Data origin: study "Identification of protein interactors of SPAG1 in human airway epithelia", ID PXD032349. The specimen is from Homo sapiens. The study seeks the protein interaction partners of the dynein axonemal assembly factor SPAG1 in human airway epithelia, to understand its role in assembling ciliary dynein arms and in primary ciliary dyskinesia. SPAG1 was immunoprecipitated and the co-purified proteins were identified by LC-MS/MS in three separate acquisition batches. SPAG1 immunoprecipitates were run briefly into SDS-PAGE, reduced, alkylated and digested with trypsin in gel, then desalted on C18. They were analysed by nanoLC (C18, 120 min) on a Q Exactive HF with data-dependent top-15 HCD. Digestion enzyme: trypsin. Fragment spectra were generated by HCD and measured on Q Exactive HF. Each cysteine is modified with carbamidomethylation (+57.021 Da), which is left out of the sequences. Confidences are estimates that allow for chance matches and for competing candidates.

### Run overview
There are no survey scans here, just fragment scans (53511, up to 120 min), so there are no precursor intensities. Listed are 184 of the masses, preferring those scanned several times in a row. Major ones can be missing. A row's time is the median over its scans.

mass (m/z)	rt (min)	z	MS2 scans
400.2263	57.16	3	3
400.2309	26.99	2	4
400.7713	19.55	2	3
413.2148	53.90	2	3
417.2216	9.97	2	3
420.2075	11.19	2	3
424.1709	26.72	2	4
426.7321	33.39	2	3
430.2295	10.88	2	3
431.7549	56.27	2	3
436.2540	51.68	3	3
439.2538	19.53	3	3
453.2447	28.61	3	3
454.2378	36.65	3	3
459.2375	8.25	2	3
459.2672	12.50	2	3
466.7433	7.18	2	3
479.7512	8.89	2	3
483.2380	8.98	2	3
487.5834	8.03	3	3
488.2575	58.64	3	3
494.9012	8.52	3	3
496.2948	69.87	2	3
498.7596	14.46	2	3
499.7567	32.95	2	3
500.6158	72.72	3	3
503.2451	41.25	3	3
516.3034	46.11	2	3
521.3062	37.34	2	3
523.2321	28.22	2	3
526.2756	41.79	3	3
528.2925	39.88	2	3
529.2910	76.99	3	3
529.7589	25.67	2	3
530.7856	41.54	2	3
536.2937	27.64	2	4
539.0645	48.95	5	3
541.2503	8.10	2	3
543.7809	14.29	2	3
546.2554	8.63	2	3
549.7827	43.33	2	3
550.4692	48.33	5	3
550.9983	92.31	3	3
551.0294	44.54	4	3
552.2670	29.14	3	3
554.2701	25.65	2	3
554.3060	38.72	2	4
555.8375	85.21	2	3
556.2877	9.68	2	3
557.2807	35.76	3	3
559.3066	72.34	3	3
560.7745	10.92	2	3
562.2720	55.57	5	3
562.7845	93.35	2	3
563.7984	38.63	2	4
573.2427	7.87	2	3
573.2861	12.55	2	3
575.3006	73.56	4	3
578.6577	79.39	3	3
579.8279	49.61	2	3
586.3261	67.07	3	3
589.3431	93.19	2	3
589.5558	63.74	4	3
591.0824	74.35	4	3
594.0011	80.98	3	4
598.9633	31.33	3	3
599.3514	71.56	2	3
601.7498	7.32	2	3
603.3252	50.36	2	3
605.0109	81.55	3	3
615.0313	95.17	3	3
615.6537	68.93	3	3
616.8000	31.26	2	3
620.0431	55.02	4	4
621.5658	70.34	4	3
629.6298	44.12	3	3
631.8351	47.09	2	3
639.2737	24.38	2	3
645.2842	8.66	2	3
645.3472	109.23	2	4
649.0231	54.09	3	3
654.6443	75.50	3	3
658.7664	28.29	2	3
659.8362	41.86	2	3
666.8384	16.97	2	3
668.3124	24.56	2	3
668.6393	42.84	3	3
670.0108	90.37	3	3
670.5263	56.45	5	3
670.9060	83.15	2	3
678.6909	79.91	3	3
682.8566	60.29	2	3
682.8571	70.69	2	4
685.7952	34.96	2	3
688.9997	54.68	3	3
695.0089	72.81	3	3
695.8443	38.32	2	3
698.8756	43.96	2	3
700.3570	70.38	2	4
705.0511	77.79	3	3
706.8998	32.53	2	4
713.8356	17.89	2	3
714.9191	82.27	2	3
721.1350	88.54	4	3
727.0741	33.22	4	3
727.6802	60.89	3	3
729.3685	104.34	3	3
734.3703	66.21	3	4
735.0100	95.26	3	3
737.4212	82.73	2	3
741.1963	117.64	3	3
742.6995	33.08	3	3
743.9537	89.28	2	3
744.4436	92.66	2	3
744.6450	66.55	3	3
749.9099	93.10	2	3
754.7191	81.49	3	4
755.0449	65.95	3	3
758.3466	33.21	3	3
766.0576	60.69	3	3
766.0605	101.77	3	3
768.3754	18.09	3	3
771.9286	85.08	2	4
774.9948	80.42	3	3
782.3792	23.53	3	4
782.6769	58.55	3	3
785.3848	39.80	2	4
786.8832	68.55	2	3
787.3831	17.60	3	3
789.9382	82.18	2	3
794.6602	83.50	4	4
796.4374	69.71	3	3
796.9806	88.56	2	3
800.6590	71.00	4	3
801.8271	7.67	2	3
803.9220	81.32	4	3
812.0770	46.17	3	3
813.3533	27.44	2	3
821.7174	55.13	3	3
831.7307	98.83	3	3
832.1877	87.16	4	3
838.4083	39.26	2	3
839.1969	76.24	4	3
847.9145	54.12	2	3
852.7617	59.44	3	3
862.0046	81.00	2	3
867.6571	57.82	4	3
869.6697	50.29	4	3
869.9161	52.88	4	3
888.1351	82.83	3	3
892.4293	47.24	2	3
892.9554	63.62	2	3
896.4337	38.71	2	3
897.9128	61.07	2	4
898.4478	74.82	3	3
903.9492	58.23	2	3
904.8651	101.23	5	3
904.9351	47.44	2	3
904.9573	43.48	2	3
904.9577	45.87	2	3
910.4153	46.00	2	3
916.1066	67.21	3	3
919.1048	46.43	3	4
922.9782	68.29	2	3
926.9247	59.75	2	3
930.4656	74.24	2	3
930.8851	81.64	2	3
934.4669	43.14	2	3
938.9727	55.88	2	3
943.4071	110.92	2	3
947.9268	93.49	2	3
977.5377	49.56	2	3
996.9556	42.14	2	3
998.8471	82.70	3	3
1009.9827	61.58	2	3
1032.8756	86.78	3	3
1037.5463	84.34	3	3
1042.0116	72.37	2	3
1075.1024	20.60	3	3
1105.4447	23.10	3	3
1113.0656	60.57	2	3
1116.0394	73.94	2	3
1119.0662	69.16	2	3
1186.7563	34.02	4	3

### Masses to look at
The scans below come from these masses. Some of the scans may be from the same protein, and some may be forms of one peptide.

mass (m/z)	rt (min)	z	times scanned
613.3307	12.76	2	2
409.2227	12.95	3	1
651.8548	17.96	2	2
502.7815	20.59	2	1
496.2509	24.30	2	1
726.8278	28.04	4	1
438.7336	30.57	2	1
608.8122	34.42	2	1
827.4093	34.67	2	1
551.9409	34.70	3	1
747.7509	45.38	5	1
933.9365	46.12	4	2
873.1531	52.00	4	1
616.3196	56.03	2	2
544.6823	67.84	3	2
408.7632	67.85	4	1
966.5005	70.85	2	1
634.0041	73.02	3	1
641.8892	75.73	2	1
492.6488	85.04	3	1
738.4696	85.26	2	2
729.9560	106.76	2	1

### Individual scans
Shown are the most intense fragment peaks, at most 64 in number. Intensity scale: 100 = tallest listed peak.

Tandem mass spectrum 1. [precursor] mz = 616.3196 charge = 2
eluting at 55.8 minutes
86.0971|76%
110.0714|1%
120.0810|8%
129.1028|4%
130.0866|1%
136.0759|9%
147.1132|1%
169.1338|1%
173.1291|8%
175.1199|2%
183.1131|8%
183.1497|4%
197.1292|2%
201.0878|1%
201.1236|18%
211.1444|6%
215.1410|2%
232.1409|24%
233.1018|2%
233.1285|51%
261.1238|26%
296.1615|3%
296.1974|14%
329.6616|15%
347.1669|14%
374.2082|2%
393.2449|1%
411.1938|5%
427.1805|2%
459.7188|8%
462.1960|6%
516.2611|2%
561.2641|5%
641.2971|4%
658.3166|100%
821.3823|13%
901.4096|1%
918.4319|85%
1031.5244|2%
Fragment matches:
175.1199: y1+ +R
232.1409: y2+ +G
347.1669: y3+ +D
462.1960: y4+ +D
561.2641: y5+ +V
658.3166: y6+ +P
329.6616: y6++
821.3823: y7+ +Y
411.1938: y7++
918.4319: y8+ +P
459.7188: y8++
1031.5244: y9+ +L
516.2611: y9++
201.1236: b2+ +LS
641.2971: y6-NH3+
901.4096: y8-NH3+
183.1131: b2-H2O+
296.1974: b3-H2O+
393.2449: b4-H2O+
173.1291: a2+
169.1338: internal PV-CO
183.1497: internal LP-CO
197.1292: internal PV
211.1444: internal LP
233.1285: internal PY-CO
261.1238: internal PY
374.2082: internal LPY
427.1805: internal PVDD
86.0971: immonium L/I
136.0759: immonium Y
Rank 1: LSLPYPVDDGR
ID confidence: high
Source protein: Protein kintoun (DNAAF2, Q9NVR5)

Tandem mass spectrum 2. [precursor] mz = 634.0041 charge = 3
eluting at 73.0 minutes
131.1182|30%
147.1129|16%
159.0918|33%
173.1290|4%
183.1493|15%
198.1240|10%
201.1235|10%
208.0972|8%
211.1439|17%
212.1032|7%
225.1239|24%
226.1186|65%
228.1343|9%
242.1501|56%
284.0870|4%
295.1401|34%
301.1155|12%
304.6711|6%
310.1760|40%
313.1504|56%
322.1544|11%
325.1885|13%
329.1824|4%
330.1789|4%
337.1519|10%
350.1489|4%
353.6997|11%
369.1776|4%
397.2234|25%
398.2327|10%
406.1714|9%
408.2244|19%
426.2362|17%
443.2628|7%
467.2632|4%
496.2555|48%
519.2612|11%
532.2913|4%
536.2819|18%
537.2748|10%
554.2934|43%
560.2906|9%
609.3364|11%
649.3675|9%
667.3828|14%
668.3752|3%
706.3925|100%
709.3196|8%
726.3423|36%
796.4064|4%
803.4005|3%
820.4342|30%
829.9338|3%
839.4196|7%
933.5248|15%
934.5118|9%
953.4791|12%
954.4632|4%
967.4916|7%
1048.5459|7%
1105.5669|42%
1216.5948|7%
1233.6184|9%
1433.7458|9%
Fragment matches:
147.1129: y1+ +K
310.1760: y2+ +Y
496.2555: y3+ +W
609.3364: y4+ +L
706.3925: y5+ +P
353.6997: y5++
820.4342: y6+ +N
933.5248: y7+ +L
1048.5459: y8+ +D
1105.5669: y9+ +G
1233.6184: y10+ +Q
1433.7458: y12+ +SL
829.9338: y14++ +PQ
242.1501: b2+ +IQ
467.2632: b4+ +PQ
554.2934: b5+ +S
667.3828: b6+ +L
967.4916: b9+ +QGD
1216.5948: y10-NH3+
225.1239: b2-NH3+
536.2819: b5-H2O+
649.3675: b6-H2O+
173.1290: internal SL-CO
183.1493: internal PL-CO
198.1240: internal QP-CO
201.1235: internal SL
211.1439: internal PL
212.1032: internal NP
226.1186: internal QP
228.1343: internal LN
295.1401: internal PQS-H2O
301.1155: internal QGD
313.1504: internal PQS
322.1544: internal WY-CO
325.1885: internal LNP
329.1824: internal QSL
350.1489: internal WY
397.2234: internal PLW
426.2362: internal PQSL
560.2906: internal PLWY
159.0918: immonium W
Rank 1: IQPQSLQGDLNPLWYK
ID confidence: high
Source protein: Protein kintoun (DNAAF2, Q9NVR5)

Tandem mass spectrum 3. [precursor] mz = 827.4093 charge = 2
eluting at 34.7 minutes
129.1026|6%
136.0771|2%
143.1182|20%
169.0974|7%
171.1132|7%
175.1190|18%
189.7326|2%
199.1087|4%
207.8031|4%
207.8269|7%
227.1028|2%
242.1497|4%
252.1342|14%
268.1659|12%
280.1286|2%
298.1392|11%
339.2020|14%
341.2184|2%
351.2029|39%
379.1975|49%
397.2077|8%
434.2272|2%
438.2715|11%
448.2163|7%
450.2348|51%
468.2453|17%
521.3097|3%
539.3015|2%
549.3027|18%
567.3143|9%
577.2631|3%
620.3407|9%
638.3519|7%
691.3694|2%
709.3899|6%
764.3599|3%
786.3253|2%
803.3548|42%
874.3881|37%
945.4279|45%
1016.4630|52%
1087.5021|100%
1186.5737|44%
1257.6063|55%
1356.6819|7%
Fragment matches:
175.1190: y1+ +R
448.2163: y4+ +SAD
577.2631: y5+ +E
803.3548: y7+ +PE
874.3881: y8+ +A
945.4279: y9+ +A
1016.4630: y10+ +A
1087.5021: y11+ +A
1186.5737: y12+ +V
1257.6063: y13+ +A
1356.6819: y14+ +V
227.1028: b2+ +EP
298.1392: b3+ +A
397.2077: b4+ +V
468.2453: b5+ +A
567.3143: b6+ +V
638.3519: b7+ +A
709.3899: b8+ +A
786.3253: y7-NH3+
280.1286: b3-H2O+
379.1975: b4-H2O+
450.2348: b5-H2O+
549.3027: b6-H2O+
620.3407: b7-H2O+
691.3694: b8-H2O+
199.1087: a2+
143.1182: internal AV-CO
169.0974: internal PA
171.1132: internal AV
242.1497: internal AVA
268.1659: internal PAV
339.2020: internal PAVA
341.2184: internal AVAV
438.2715: internal PAVAV
Rank 1: EPAVAVAAAAPEESADR
ID confidence: high
Source protein: Protein kintoun (DNAAF2, Q9NVR5)

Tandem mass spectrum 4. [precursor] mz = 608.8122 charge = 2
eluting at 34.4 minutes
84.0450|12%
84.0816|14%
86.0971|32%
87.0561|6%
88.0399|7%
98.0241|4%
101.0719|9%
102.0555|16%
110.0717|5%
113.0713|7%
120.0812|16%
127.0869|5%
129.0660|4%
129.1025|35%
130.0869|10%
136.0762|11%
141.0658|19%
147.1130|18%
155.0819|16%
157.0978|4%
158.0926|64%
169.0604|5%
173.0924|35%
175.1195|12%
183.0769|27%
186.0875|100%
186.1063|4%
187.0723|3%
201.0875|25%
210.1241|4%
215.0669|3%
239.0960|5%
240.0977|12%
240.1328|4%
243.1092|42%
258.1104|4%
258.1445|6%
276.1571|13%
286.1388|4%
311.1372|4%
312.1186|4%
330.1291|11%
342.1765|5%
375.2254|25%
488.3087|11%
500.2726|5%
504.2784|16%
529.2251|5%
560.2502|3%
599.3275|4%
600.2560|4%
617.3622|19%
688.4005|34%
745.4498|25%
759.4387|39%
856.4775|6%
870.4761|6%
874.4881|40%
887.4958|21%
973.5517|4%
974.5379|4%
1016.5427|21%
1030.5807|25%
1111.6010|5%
Fragment matches:
175.1195: y1+ +R
504.2784: y4+ +EVT
617.3622: y5+ +L
688.4005: y6+ +A
759.4387: y7+ +A
887.4958: y8+ +Q
1016.5427: y9+ +E
201.0875: b2+ +(+42.01)-SA
330.1291: b3+ +E
529.2251: b5+ +QA
600.2560: b6+ +A
158.0926: y1-NH3+
870.4761: y8-NH3+
183.0769: b2-H2O+
312.1186: b3-H2O+
102.0555: a1+
173.0924: a2+
240.0977: internal EQ-H2O
258.1104: internal EQ
84.0450: immonium E-H2O
86.0971: immonium L/I
101.0719: immonium Q
Rank 1: (+42.01)-SAEQAALEVTR
ID confidence: medium
Source protein: Protein kintoun (DNAAF2, Q9NVR5), if the peptide is right

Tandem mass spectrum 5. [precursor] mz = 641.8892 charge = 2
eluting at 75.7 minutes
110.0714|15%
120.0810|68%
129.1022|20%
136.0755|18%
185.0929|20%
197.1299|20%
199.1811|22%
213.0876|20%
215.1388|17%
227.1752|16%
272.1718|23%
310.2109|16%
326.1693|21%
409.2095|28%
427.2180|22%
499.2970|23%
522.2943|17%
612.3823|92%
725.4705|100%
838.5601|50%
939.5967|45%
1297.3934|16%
Fragment matches:
272.1718: y2+ +PR
499.2970: y4+ +QV
612.3823: y5+ +I
725.4705: y6+ +L
838.5601: y7+ +L
939.5967: y8+ +T
213.0876: b2-H2O+
326.1693: b3-H2O+
427.2180: b4-H2O+
197.1299: internal VP
199.1811: internal LL-CO
215.1388: internal TL
227.1752: internal LL
Rank 1: ETLTLLIQVPR
ID confidence: high
Source protein: Protein kintoun (DNAAF2, Q9NVR5)

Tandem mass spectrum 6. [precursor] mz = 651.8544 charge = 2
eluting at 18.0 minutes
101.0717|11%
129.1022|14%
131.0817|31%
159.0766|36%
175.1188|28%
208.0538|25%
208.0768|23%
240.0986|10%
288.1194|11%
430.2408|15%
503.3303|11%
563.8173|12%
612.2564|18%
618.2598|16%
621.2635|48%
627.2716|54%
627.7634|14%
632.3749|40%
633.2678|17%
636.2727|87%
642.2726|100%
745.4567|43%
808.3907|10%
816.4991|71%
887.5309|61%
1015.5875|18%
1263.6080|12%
Fragment matches:
503.3303: y4+
632.3749: y5+ +E
745.4567: y6+ +L
816.4991: y7+ +A
887.5309: y8+ +A
1015.5875: y9+ +Q
159.0766: b2+ +SA
288.1194: b3+ +E
129.1022: y1-H2O+
563.8173: y10-H2O++
131.0817: a2+
101.0717: immonium Q
Rank 1: SAEQAALEVTRK
ID confidence: high
Source protein: Protein kintoun (DNAAF2, Q9NVR5)

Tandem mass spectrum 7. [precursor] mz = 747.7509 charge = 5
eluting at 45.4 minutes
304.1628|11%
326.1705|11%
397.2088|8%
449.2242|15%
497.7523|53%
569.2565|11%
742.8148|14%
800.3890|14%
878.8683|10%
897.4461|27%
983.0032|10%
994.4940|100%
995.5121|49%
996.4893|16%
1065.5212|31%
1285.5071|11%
Fragment matches:
304.1628: y2+ +ER
800.3890: y8+
897.4461: y9+ +P
449.2242: y9++
994.4940: y10+ +P
497.7523: y10++
1065.5212: y11+ +A
1285.5071: b12+
742.8148: b15++ +AGA
878.8683: b19++
326.1705: internal PEV
397.2088: internal PEVA
Rank 1: SRAEDGGHDTCVAGAAGSGVTTLGDPEVAPPPAAAGEER as its M+2 isotope
ID confidence: low
Source protein: Protein kintoun (DNAAF2, Q9NVR5), if the peptide is right

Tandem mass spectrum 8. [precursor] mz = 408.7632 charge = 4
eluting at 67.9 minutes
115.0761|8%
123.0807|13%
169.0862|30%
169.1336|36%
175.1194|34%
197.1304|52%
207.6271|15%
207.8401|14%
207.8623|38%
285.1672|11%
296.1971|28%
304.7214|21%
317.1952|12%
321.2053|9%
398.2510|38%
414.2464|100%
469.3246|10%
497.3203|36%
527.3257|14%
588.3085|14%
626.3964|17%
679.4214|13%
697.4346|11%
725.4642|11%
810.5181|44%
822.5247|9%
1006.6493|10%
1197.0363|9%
Fragment matches:
175.1194: y1+ +R
317.1952: y3+ +AA
414.2464: y4+ +P
207.6271: y4++
527.3257: y5+ +L
626.3964: y6+ +V
725.4642: y7+ +V
822.5247: y8+ +P
285.1672: b2+ +RQ
398.2510: b3+ +L
497.3203: b4+ +V
697.4346: b6+ +VT
810.5181: b7+ +L
1006.6493: b9+ +PV
679.4214: b6-H2O+
469.3246: a4+
169.1336: internal PV-CO
197.1304: internal PV
296.1971: internal PVV
Rank 1: RQLVVTLPVVLPAAR
ID confidence: high
Source protein: Protein kintoun (DNAAF2, Q9NVR5)

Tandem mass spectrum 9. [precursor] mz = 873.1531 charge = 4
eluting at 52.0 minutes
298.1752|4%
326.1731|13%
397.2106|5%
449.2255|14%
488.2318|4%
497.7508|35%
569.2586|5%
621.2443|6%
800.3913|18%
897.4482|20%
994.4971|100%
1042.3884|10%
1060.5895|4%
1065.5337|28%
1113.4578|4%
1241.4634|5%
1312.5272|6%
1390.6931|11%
Fragment matches:
800.3913: y8+
897.4482: y9+ +P
449.2255: y9++
994.4971: y10+ +P
497.7508: y10++
1065.5337: y11+ +A
1390.6931: y14+ +PEV
1042.3884: b10+
621.2443: b13++ +AGA
1312.5272: b14+ +A
326.1731: internal PEV
397.2106: internal PEVA
Rank 1: AEDGGHDTCVAGAAGSGVTTLGDPEVAPPPAAAGEER
ID confidence: low
Source protein: Protein kintoun (DNAAF2, Q9NVR5), if the peptide is right

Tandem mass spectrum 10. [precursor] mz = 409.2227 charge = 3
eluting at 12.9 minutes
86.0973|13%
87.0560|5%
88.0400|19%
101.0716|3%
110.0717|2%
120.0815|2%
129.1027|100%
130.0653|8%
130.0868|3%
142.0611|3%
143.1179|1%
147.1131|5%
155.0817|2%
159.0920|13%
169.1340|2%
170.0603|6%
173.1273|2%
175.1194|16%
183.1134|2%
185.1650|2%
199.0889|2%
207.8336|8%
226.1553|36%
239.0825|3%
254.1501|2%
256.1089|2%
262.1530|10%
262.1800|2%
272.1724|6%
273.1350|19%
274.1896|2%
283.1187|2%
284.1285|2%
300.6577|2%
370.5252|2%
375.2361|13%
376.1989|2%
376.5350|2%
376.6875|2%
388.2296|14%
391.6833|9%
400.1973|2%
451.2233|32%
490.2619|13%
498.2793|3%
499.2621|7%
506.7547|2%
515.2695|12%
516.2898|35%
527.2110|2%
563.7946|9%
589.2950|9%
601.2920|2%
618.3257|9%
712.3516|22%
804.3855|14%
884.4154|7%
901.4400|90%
Fragment matches:
175.1194: y1+ +R
262.1530: y2+ +S
375.2361: y3+ +L
490.2619: y4+ +D
618.3257: y5+ +Q
804.3855: y7+ +GE
901.4400: y8+ +P
451.2233: y8++
515.2695: y9++ +K
563.7946: y10++ +P
376.1989: y10+++
601.2920: y5-NH3+
300.6577: y5-H2O++
884.4154: y8-NH3+
506.7547: y9-NH3++
169.1340: a2+
527.2110: internal PGEQD
86.0973: immonium L/I
88.0400: immonium D
101.0716: immonium Q
376.5350: y10+++ isotope
Rank 1: VPKPGEQDLSR
ID confidence: high
Source protein: Protein kintoun (DNAAF2, Q9NVR5)

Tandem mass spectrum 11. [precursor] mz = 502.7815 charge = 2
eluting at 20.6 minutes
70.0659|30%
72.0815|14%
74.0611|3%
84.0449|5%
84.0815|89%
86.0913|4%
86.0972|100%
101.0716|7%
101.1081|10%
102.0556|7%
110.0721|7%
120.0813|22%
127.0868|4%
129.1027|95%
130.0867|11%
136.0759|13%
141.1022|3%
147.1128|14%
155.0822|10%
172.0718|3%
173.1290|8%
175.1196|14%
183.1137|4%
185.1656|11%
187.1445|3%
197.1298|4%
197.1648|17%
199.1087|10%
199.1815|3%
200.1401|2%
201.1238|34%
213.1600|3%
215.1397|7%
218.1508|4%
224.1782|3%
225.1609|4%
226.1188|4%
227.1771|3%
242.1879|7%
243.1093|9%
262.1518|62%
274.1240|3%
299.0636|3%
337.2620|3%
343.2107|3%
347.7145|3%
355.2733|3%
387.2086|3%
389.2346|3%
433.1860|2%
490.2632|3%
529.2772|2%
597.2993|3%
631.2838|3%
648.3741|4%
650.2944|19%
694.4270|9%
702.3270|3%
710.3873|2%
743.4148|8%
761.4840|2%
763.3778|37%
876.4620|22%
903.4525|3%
Fragment matches:
175.1196: y1+ +R
262.1518: y2+ +S
490.2632: y4+ +LD
650.2944: y5+ +C
763.3778: y6+ +L
876.4620: y7+ +L
242.1879: b2+ +KL
355.2733: b3+ +L
743.4148: b6+ +CLD
224.1782: b2-H2O+
225.1609: b2-NH3+
337.2620: b3-H2O+
101.1081: a1+
387.2086: internal LLC
84.0815: immonium K-NH3
86.0972: immonium L/I
Rank 1: KLLCLDSR
ID confidence: high
Source protein: Protein kintoun (DNAAF2, Q9NVR5)

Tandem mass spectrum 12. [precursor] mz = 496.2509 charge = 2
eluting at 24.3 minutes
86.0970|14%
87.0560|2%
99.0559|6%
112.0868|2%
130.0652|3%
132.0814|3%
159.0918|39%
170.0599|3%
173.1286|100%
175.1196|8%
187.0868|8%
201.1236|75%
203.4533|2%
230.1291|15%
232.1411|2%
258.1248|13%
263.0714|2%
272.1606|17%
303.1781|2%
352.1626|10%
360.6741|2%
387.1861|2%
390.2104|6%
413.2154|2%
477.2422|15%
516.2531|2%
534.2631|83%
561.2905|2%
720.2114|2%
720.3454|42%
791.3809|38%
Fragment matches:
175.1196: y1+ +R
232.1411: y2+ +G
303.1781: y3+ +A
390.2104: y4+ +S
477.2422: y5+ +S
534.2631: y6+ +G
720.3454: y7+ +W
360.6741: y7++
791.3809: y8+ +A
201.1236: b2+ +SL
272.1606: b3+ +A
516.2531: y6-H2O+
352.1626: y7-NH3++
387.1861: y8-H2O++
173.1286: a2+
230.1291: internal AW-CO
258.1248: internal AW
86.0970: immonium L/I
112.0868: immonium R-NH3
159.0918: immonium W
Rank 1: SLAWGSSAGR
ID confidence: high
Source protein: Protein kintoun (DNAAF2, Q9NVR5)

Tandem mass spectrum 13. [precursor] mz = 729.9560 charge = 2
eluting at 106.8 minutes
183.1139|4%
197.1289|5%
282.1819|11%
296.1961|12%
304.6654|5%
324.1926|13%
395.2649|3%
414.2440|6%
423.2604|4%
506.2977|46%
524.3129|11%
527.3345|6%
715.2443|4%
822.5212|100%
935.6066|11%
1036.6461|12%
Against scan 8, the neutral mass is about 173.13 Da lighter. The peaks in common include scan 8's y4+, y5+ and y8+. Shifted by that mass: scan 8's b4+ to 324.1926 (b3+ here), b6+ to 524.3129 (b5+ here).
Fragment matches:
414.2440: y4+
527.3345: y5+ +L
822.5212: y8+ +PVV
935.6066: y9+ +L
1036.6461: y10+ +T
324.1926: b3+ +(-17.03)-QLV
423.2604: b4+ +V
524.3129: b5+ +T
506.2977: b5-H2O+
197.1289: a2+
296.1961: a3+
395.2649: a4+
282.1819: internal LPA
Rank 1: (-17.03)-QLVVTLPVVLPAAR
ID confidence: fairly high
Source protein: Protein kintoun (DNAAF2, Q9NVR5)

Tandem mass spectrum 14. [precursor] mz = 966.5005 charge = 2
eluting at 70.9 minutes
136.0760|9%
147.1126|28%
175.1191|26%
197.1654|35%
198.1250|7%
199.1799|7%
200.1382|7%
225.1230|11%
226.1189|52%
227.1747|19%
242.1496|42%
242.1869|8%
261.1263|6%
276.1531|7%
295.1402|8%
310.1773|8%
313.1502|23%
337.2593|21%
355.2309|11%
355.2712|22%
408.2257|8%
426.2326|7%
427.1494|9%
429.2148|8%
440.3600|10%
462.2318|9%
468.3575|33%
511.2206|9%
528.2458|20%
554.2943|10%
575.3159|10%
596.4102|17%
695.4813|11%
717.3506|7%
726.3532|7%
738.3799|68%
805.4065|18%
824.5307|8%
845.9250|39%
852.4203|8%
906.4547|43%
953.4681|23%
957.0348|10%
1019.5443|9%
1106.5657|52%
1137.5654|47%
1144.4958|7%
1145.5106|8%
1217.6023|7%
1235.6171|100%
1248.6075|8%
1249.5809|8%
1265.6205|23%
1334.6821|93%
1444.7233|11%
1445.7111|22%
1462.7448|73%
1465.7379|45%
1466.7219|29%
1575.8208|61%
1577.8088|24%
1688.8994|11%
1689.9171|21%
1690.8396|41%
Against scan 2, the neutral mass is about 32.00 Da heavier. Recurring here: that scan's b2+, b5+, y1+ and y2+. Shifted by that mass: that scan's y3+ to 528.2458, y5+ to 738.3799, y6+ to 852.4203, y9+ to 1137.5654, y10+ to 1265.6205.
Fragment matches:
147.1126: y1+ +K
310.1773: y2+ +Y
528.2458: y3+ +W(+31.99)
738.3799: y5+ +PL
852.4203: y6+ +N
1137.5654: y9+ +GDL
1265.6205: y10+ +Q
1465.7379: y12+ +SL
1690.8396: y14+ +PQ
845.9250: y14++
242.1496: b2+ +IQ
554.2943: b5+ +PQS
511.2206: y3-NH3+
1248.6075: y10-NH3+
225.1230: b2-NH3+
295.1402: internal PQS-H2O
313.1502: internal PQS
426.2326: internal PQSL
429.2148: internal PLW(+31.99)
136.0760: immonium Y
Rank 1: IQPQSLQGDLNPLW(+31.99)YK
ID confidence: fairly high
Source protein: Protein kintoun (DNAAF2, Q9NVR5)

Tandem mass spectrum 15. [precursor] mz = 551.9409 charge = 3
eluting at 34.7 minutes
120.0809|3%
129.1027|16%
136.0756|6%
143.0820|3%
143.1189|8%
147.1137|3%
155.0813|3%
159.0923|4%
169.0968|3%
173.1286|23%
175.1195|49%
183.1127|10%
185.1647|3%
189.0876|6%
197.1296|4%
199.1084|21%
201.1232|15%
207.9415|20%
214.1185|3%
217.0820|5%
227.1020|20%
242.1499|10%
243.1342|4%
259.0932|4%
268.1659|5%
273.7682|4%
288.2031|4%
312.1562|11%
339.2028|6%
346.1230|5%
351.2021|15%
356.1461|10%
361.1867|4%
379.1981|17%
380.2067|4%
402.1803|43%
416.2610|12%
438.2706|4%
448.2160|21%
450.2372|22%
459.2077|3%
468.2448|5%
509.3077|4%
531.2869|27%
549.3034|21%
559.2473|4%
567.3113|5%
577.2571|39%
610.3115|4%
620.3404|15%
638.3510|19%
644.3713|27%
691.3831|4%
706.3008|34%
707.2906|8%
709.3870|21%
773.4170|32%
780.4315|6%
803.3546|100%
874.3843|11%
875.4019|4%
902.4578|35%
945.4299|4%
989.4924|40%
The same neutral mass as scan 3, in a different charge state and at about the same time. Shared peaks include scan 3's b7+, b8+, y1+, y4+, y5+, y7+, y8+ and y9+.
Fragment matches:
175.1195: y1+ +R
361.1867: y3+ +AD
448.2160: y4+ +S
577.2571: y5+ +E
706.3008: y6+ +E
803.3546: y7+ +P
402.1803: y7++
874.3843: y8+ +A
945.4299: y9+ +A
227.1020: b2+ +EP
468.2448: b5+ +AVA
567.3113: b6+ +V
638.3510: b7+ +A
709.3870: b8+ +A
780.4315: b9+ +A
559.2473: y5-H2O+
379.1981: b4-H2O+
450.2372: b5-H2O+
549.3034: b6-H2O+
620.3404: b7-H2O+
691.3831: b8-H2O+
199.1084: a2+
143.0820: internal AA
169.0968: internal PA
189.0876: internal ES-CO
214.1185: internal AAA
217.0820: internal ES
242.1499: internal AVA
259.0932: internal EE
268.1659: internal PAV
339.2028: internal PAVA
346.1230: internal EES
356.1461: internal PEE
438.2706: internal PAVAV
509.3077: internal PAVAVA
Rank 1: EPAVAVAAAAPEESADR
ID confidence: high
Source protein: Protein kintoun (DNAAF2, Q9NVR5)

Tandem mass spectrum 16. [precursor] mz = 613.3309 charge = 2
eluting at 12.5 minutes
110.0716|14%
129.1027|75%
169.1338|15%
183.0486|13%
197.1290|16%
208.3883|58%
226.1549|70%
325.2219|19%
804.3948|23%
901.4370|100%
Fragment matches:
804.3948: y7+
901.4370: y8+ +P
197.1290: b2+ +VP
325.2219: b3+ +K
169.1338: a2+
226.1549: internal PK
Rank 1: VPKPGEQDLSR
ID confidence: fairly high
Source protein: Protein kintoun (DNAAF2, Q9NVR5)

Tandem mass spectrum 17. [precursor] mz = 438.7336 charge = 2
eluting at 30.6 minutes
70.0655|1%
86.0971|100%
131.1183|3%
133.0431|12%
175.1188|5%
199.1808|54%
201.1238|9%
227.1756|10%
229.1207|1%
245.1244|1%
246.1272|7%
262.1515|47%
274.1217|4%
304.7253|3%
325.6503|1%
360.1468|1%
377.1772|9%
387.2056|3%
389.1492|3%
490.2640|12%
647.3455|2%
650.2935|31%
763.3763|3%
Compared with scan 11, this peptide measures about 128.10 Da lighter. Recurring here: that scan's y1+, y2+, y4+, y5+ and y6+. Moved by the same mass: that scan's b3+ to 227.1756 (b2+ here).
Fragment matches:
175.1188: y1+ +R
262.1515: y2+ +S
377.1772: y3+ +D
490.2640: y4+ +L
650.2935: y5+ +C
325.6503: y5++
763.3763: y6+ +L
227.1756: b2+ +LL
387.2056: b3+ +C
245.1244: y2-NH3+
199.1808: a2+
201.1238: internal LD-CO
229.1207: internal LD
246.1272: internal LC-CO
274.1217: internal LC
389.1492: internal CLD
86.0971: immonium L/I
133.0431: immonium C(cam)
Rank 1: LLCLDSR
ID confidence: high
Source protein: Protein kintoun (DNAAF2, Q9NVR5)

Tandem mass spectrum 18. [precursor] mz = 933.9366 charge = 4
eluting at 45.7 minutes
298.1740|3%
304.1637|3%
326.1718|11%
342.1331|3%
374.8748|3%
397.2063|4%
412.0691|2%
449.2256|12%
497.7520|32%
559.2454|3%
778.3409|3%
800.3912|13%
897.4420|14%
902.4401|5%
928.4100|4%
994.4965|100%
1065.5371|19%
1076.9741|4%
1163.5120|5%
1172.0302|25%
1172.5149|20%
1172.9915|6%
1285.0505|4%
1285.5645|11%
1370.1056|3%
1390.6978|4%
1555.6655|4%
Fragment matches:
304.1637: y2+ +ER
800.3912: y8+
897.4420: y9+ +P
449.2256: y9++
994.4965: y10+ +P
497.7520: y10++
1065.5371: y11+ +A
1390.6978: y14+ +PEV
559.2454: b5+
1555.6655: b16+
778.3409: b16++
928.4100: b20++
1172.0302: b25++
1285.0505: b27++ +PE
1370.1056: b29++ +VA
1076.9741: b23-H2O++
1163.5120: b25-NH3++
326.1718: internal PEV
342.1331: internal DPE
397.2063: internal PEVA
Rank 1: SRAEDGGHDTCVAGAAGSGVTTLGDPEVAPPPAAAGEER
ID confidence: fairly high
Source protein: Protein kintoun (DNAAF2, Q9NVR5)

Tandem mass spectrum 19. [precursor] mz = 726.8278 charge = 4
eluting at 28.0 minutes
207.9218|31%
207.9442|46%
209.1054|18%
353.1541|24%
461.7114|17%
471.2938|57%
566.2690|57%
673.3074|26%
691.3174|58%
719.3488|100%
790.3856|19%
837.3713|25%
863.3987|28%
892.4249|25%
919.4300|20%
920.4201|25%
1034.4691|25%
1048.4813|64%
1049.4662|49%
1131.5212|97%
Fragment matches:
719.3488: y6+
863.3987: y8+ +GS
920.4201: y9+ +G
1034.4691: y11+ +GG
1131.5212: y12+ +P
566.2690: y12++
209.1054: b2+ +HA
353.1541: b4+ +GS
691.3174: b8+
790.3856: b9+ +V
919.4300: b10+ +E
1048.4813: b11+ +E
673.3074: b8-H2O+
Rank 1: HAGSPPGSVEEPSPGGENSPGGGGSPCLSSR
ID confidence: fairly high
Source protein: Protein kintoun (DNAAF2, Q9NVR5)

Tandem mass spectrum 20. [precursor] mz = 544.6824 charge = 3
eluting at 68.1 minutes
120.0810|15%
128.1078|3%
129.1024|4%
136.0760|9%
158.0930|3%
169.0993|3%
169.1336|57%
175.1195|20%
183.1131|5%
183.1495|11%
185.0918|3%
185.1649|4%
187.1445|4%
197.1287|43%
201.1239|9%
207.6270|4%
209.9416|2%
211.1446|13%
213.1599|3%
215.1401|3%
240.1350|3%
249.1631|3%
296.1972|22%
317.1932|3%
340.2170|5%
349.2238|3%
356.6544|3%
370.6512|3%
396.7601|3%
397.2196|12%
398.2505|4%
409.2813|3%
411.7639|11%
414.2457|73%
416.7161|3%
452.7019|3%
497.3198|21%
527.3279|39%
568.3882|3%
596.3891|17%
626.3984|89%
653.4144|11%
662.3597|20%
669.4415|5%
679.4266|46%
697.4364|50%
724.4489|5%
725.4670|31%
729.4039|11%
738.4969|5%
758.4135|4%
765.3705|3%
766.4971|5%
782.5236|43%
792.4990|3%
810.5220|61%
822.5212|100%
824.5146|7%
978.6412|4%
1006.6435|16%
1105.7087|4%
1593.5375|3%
Same neutral mass as scan 8, in a different charge state and at about the same time. Shared peaks include scan 8's y1+, y3+, y4+, y4++, y5+, y6+, y7+ and y8+.
Fragment matches:
175.1195: y1+ +R
317.1932: y3+ +AA
414.2457: y4+ +P
207.6270: y4++
527.3279: y5+ +L
626.3984: y6+ +V
725.4670: y7+ +V
822.5212: y8+ +P
411.7639: y8++
398.2505: b3+ +RQL
497.3198: b4+ +V
249.1631: b4++
596.3891: b5+ +V
697.4364: b6+ +T
349.2238: b6++
810.5220: b7+ +L
1006.6435: b9+ +PV
1105.7087: b10+ +V
158.0930: y1-NH3+
397.2196: y4-NH3+
679.4266: b6-H2O+
340.2170: b6-H2O++
396.7601: b7-H2O++
669.4415: a6+
782.5236: a7+
978.6412: a9+
169.1336: internal PV-CO
183.1131: internal VT-H2O
183.1495: internal LP-CO
185.1649: internal LV-CO
187.1445: internal TL-CO
197.1287: internal PV
201.1239: internal VT
211.1446: internal LP
213.1599: internal LV
215.1401: internal TL
240.1350: internal PAA
296.1972: internal PVV
409.2813: internal LPVV
Rank 1: RQLVVTLPVVLPAAR
ID confidence: high
Source protein: Protein kintoun (DNAAF2, Q9NVR5)

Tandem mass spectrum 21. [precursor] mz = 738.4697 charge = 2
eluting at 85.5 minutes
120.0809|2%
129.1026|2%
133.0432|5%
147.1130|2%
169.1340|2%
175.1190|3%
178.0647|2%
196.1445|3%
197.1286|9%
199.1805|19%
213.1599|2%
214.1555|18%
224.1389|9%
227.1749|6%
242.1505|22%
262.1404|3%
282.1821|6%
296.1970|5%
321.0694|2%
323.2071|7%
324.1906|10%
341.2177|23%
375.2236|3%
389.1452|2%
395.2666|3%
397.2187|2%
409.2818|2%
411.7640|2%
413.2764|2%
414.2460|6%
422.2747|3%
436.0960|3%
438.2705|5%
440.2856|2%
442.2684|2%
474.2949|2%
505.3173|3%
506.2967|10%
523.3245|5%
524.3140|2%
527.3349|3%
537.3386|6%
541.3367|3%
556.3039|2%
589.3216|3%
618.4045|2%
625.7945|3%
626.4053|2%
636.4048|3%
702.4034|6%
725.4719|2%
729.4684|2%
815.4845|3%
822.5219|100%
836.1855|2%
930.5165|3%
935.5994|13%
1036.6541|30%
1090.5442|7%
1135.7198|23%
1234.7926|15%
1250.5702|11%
Against scan 13, this peptide measures about 17.03 Da heavier. The peaks in common include that scan's y4+, y5+, y8+, y9+ and y10+. Shifted by that mass: that scan's b3+ to 341.2177, b4+ to 440.2856, b5+ to 541.3367.
Fragment matches:
175.1190: y1+ +R
414.2460: y4+ +PAA
527.3349: y5+ +L
626.4053: y6+ +V
725.4719: y7+ +V
822.5219: y8+ +P
411.7640: y8++
935.5994: y9+ +L
1036.6541: y10+ +T
1135.7198: y11+ +V
1234.7926: y12+ +V
242.1505: b2+ +QL
341.2177: b3+ +V
440.2856: b4+ +V
541.3367: b5+ +T
397.2187: y4-NH3+
224.1389: b2-H2O+
323.2071: b3-H2O+
324.1906: b3-NH3+
422.2747: b4-H2O+
523.3245: b5-H2O+
524.3140: b5-NH3+
636.4048: b6-H2O+
214.1555: a2+
729.4684: prec-H2O++
169.1340: internal PV-CO
197.1286: internal PV
213.1599: internal LV
282.1821: internal LPA
296.1970: internal PVV
409.2818: internal LPVV
413.2764: internal LVVT
Rank 1: QLVVTLPVVLPAAR
ID confidence: high
Source protein: Protein kintoun (DNAAF2, Q9NVR5)

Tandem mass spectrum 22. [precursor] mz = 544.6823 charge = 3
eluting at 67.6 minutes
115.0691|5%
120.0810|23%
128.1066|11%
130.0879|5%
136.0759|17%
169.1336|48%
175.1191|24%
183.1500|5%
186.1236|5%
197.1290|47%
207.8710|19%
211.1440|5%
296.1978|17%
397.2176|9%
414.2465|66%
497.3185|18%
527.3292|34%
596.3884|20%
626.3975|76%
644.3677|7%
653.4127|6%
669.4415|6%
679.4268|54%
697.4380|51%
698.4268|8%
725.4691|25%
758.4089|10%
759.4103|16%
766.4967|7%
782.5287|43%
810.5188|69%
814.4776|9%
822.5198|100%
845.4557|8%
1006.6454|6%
Same precursor as scan 20. Shared peaks include that scan's b7+, b9+, y1+, y4+, y5+, y6+, y7+ and y8+.
Fragment matches:
175.1191: y1+ +R
414.2465: y4+ +PAA
527.3292: y5+ +L
626.3975: y6+ +V
725.4691: y7+ +V
822.5198: y8+ +P
497.3185: b4+
596.3884: b5+ +V
697.4380: b6+ +T
810.5188: b7+ +L
1006.6454: b9+ +PV
115.0691: y2-NH3++
397.2176: y4-NH3+
679.4268: b6-H2O+
669.4415: a6+
782.5287: a7+
169.1336: internal PV-CO
183.1500: internal LP-CO
197.1290: internal PV
211.1440: internal LP
296.1978: internal PVV
Rank 1: RQLVVTLPVVLPAAR
ID confidence: high
Source protein: Protein kintoun (DNAAF2, Q9NVR5)

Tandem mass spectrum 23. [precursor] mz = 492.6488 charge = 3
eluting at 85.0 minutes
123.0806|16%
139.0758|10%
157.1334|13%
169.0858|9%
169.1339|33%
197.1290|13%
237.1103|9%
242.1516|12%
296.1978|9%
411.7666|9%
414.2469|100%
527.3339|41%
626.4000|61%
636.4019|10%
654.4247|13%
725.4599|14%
Same neutral mass as scan 21, in a different charge state and at about the same time. Shared peaks include that scan's b2+, y4+, y5+, y6+ and y8++.
Fragment matches:
414.2469: y4+
527.3339: y5+ +L
626.4000: y6+ +V
411.7666: y8++ +PV
242.1516: b2+ +QL
654.4247: b6+
169.1339: internal PV-CO
197.1290: internal PV
296.1978: internal PVV
Rank 1: QLVVTLPVVLPAAR
ID confidence: fairly high
Source protein: Protein kintoun (DNAAF2, Q9NVR5)

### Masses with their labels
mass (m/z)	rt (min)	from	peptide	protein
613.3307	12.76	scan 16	VPKPGEQDLSR	DNAAF2
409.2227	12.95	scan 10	VPKPGEQDLSR	DNAAF2
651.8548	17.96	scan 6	SAEQAALEVTRK	DNAAF2
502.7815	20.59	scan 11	KLLCLDSR	DNAAF2
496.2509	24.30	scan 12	SLAWGSSAGR	DNAAF2
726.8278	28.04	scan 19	HAGSPPGSVEEPSPGGENSPGGGGSPCLSSR	DNAAF2
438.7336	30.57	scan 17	LLCLDSR	DNAAF2
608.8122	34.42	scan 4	(+42.01)-SAEQAALEVTR (uncertain)	DNAAF2, if the peptide is right
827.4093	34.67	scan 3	EPAVAVAAAAPEESADR	DNAAF2
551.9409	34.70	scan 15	EPAVAVAAAAPEESADR	DNAAF2
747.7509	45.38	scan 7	SRAEDGGHDTCVAGAAGSGVTTLGDPEVAPPPAAAGEER as its M+2 isotope (uncertain)	DNAAF2, if the peptide is right
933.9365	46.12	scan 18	SRAEDGGHDTCVAGAAGSGVTTLGDPEVAPPPAAAGEER	DNAAF2
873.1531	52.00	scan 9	AEDGGHDTCVAGAAGSGVTTLGDPEVAPPPAAAGEER (uncertain)	DNAAF2, if the peptide is right
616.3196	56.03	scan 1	LSLPYPVDDGR	DNAAF2
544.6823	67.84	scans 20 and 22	RQLVVTLPVVLPAAR	DNAAF2
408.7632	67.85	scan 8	RQLVVTLPVVLPAAR	DNAAF2
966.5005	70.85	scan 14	IQPQSLQGDLNPLW(+31.99)YK	DNAAF2
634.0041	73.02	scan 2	IQPQSLQGDLNPLWYK	DNAAF2
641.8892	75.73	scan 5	ETLTLLIQVPR	DNAAF2
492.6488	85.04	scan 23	QLVVTLPVVLPAAR	DNAAF2
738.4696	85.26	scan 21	QLVVTLPVVLPAAR	DNAAF2
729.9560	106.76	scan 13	(-17.03)-QLVVTLPVVLPAAR	DNAAF2

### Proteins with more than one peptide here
- Scans 1, 2, 3, 5, 6, 8, 10, 11, 12, 13, 14, 15, 16, 17, 18, 19, 20, 21, 22 and 23: 13 peptides of Protein kintoun (DNAAF2, Q9NVR5). These scans cover residues 294-312, 320-330, 340-354, 356-372, 393-483 and 532-558 of its 837 residues. Scans 4, 7 and 9 may belong here too.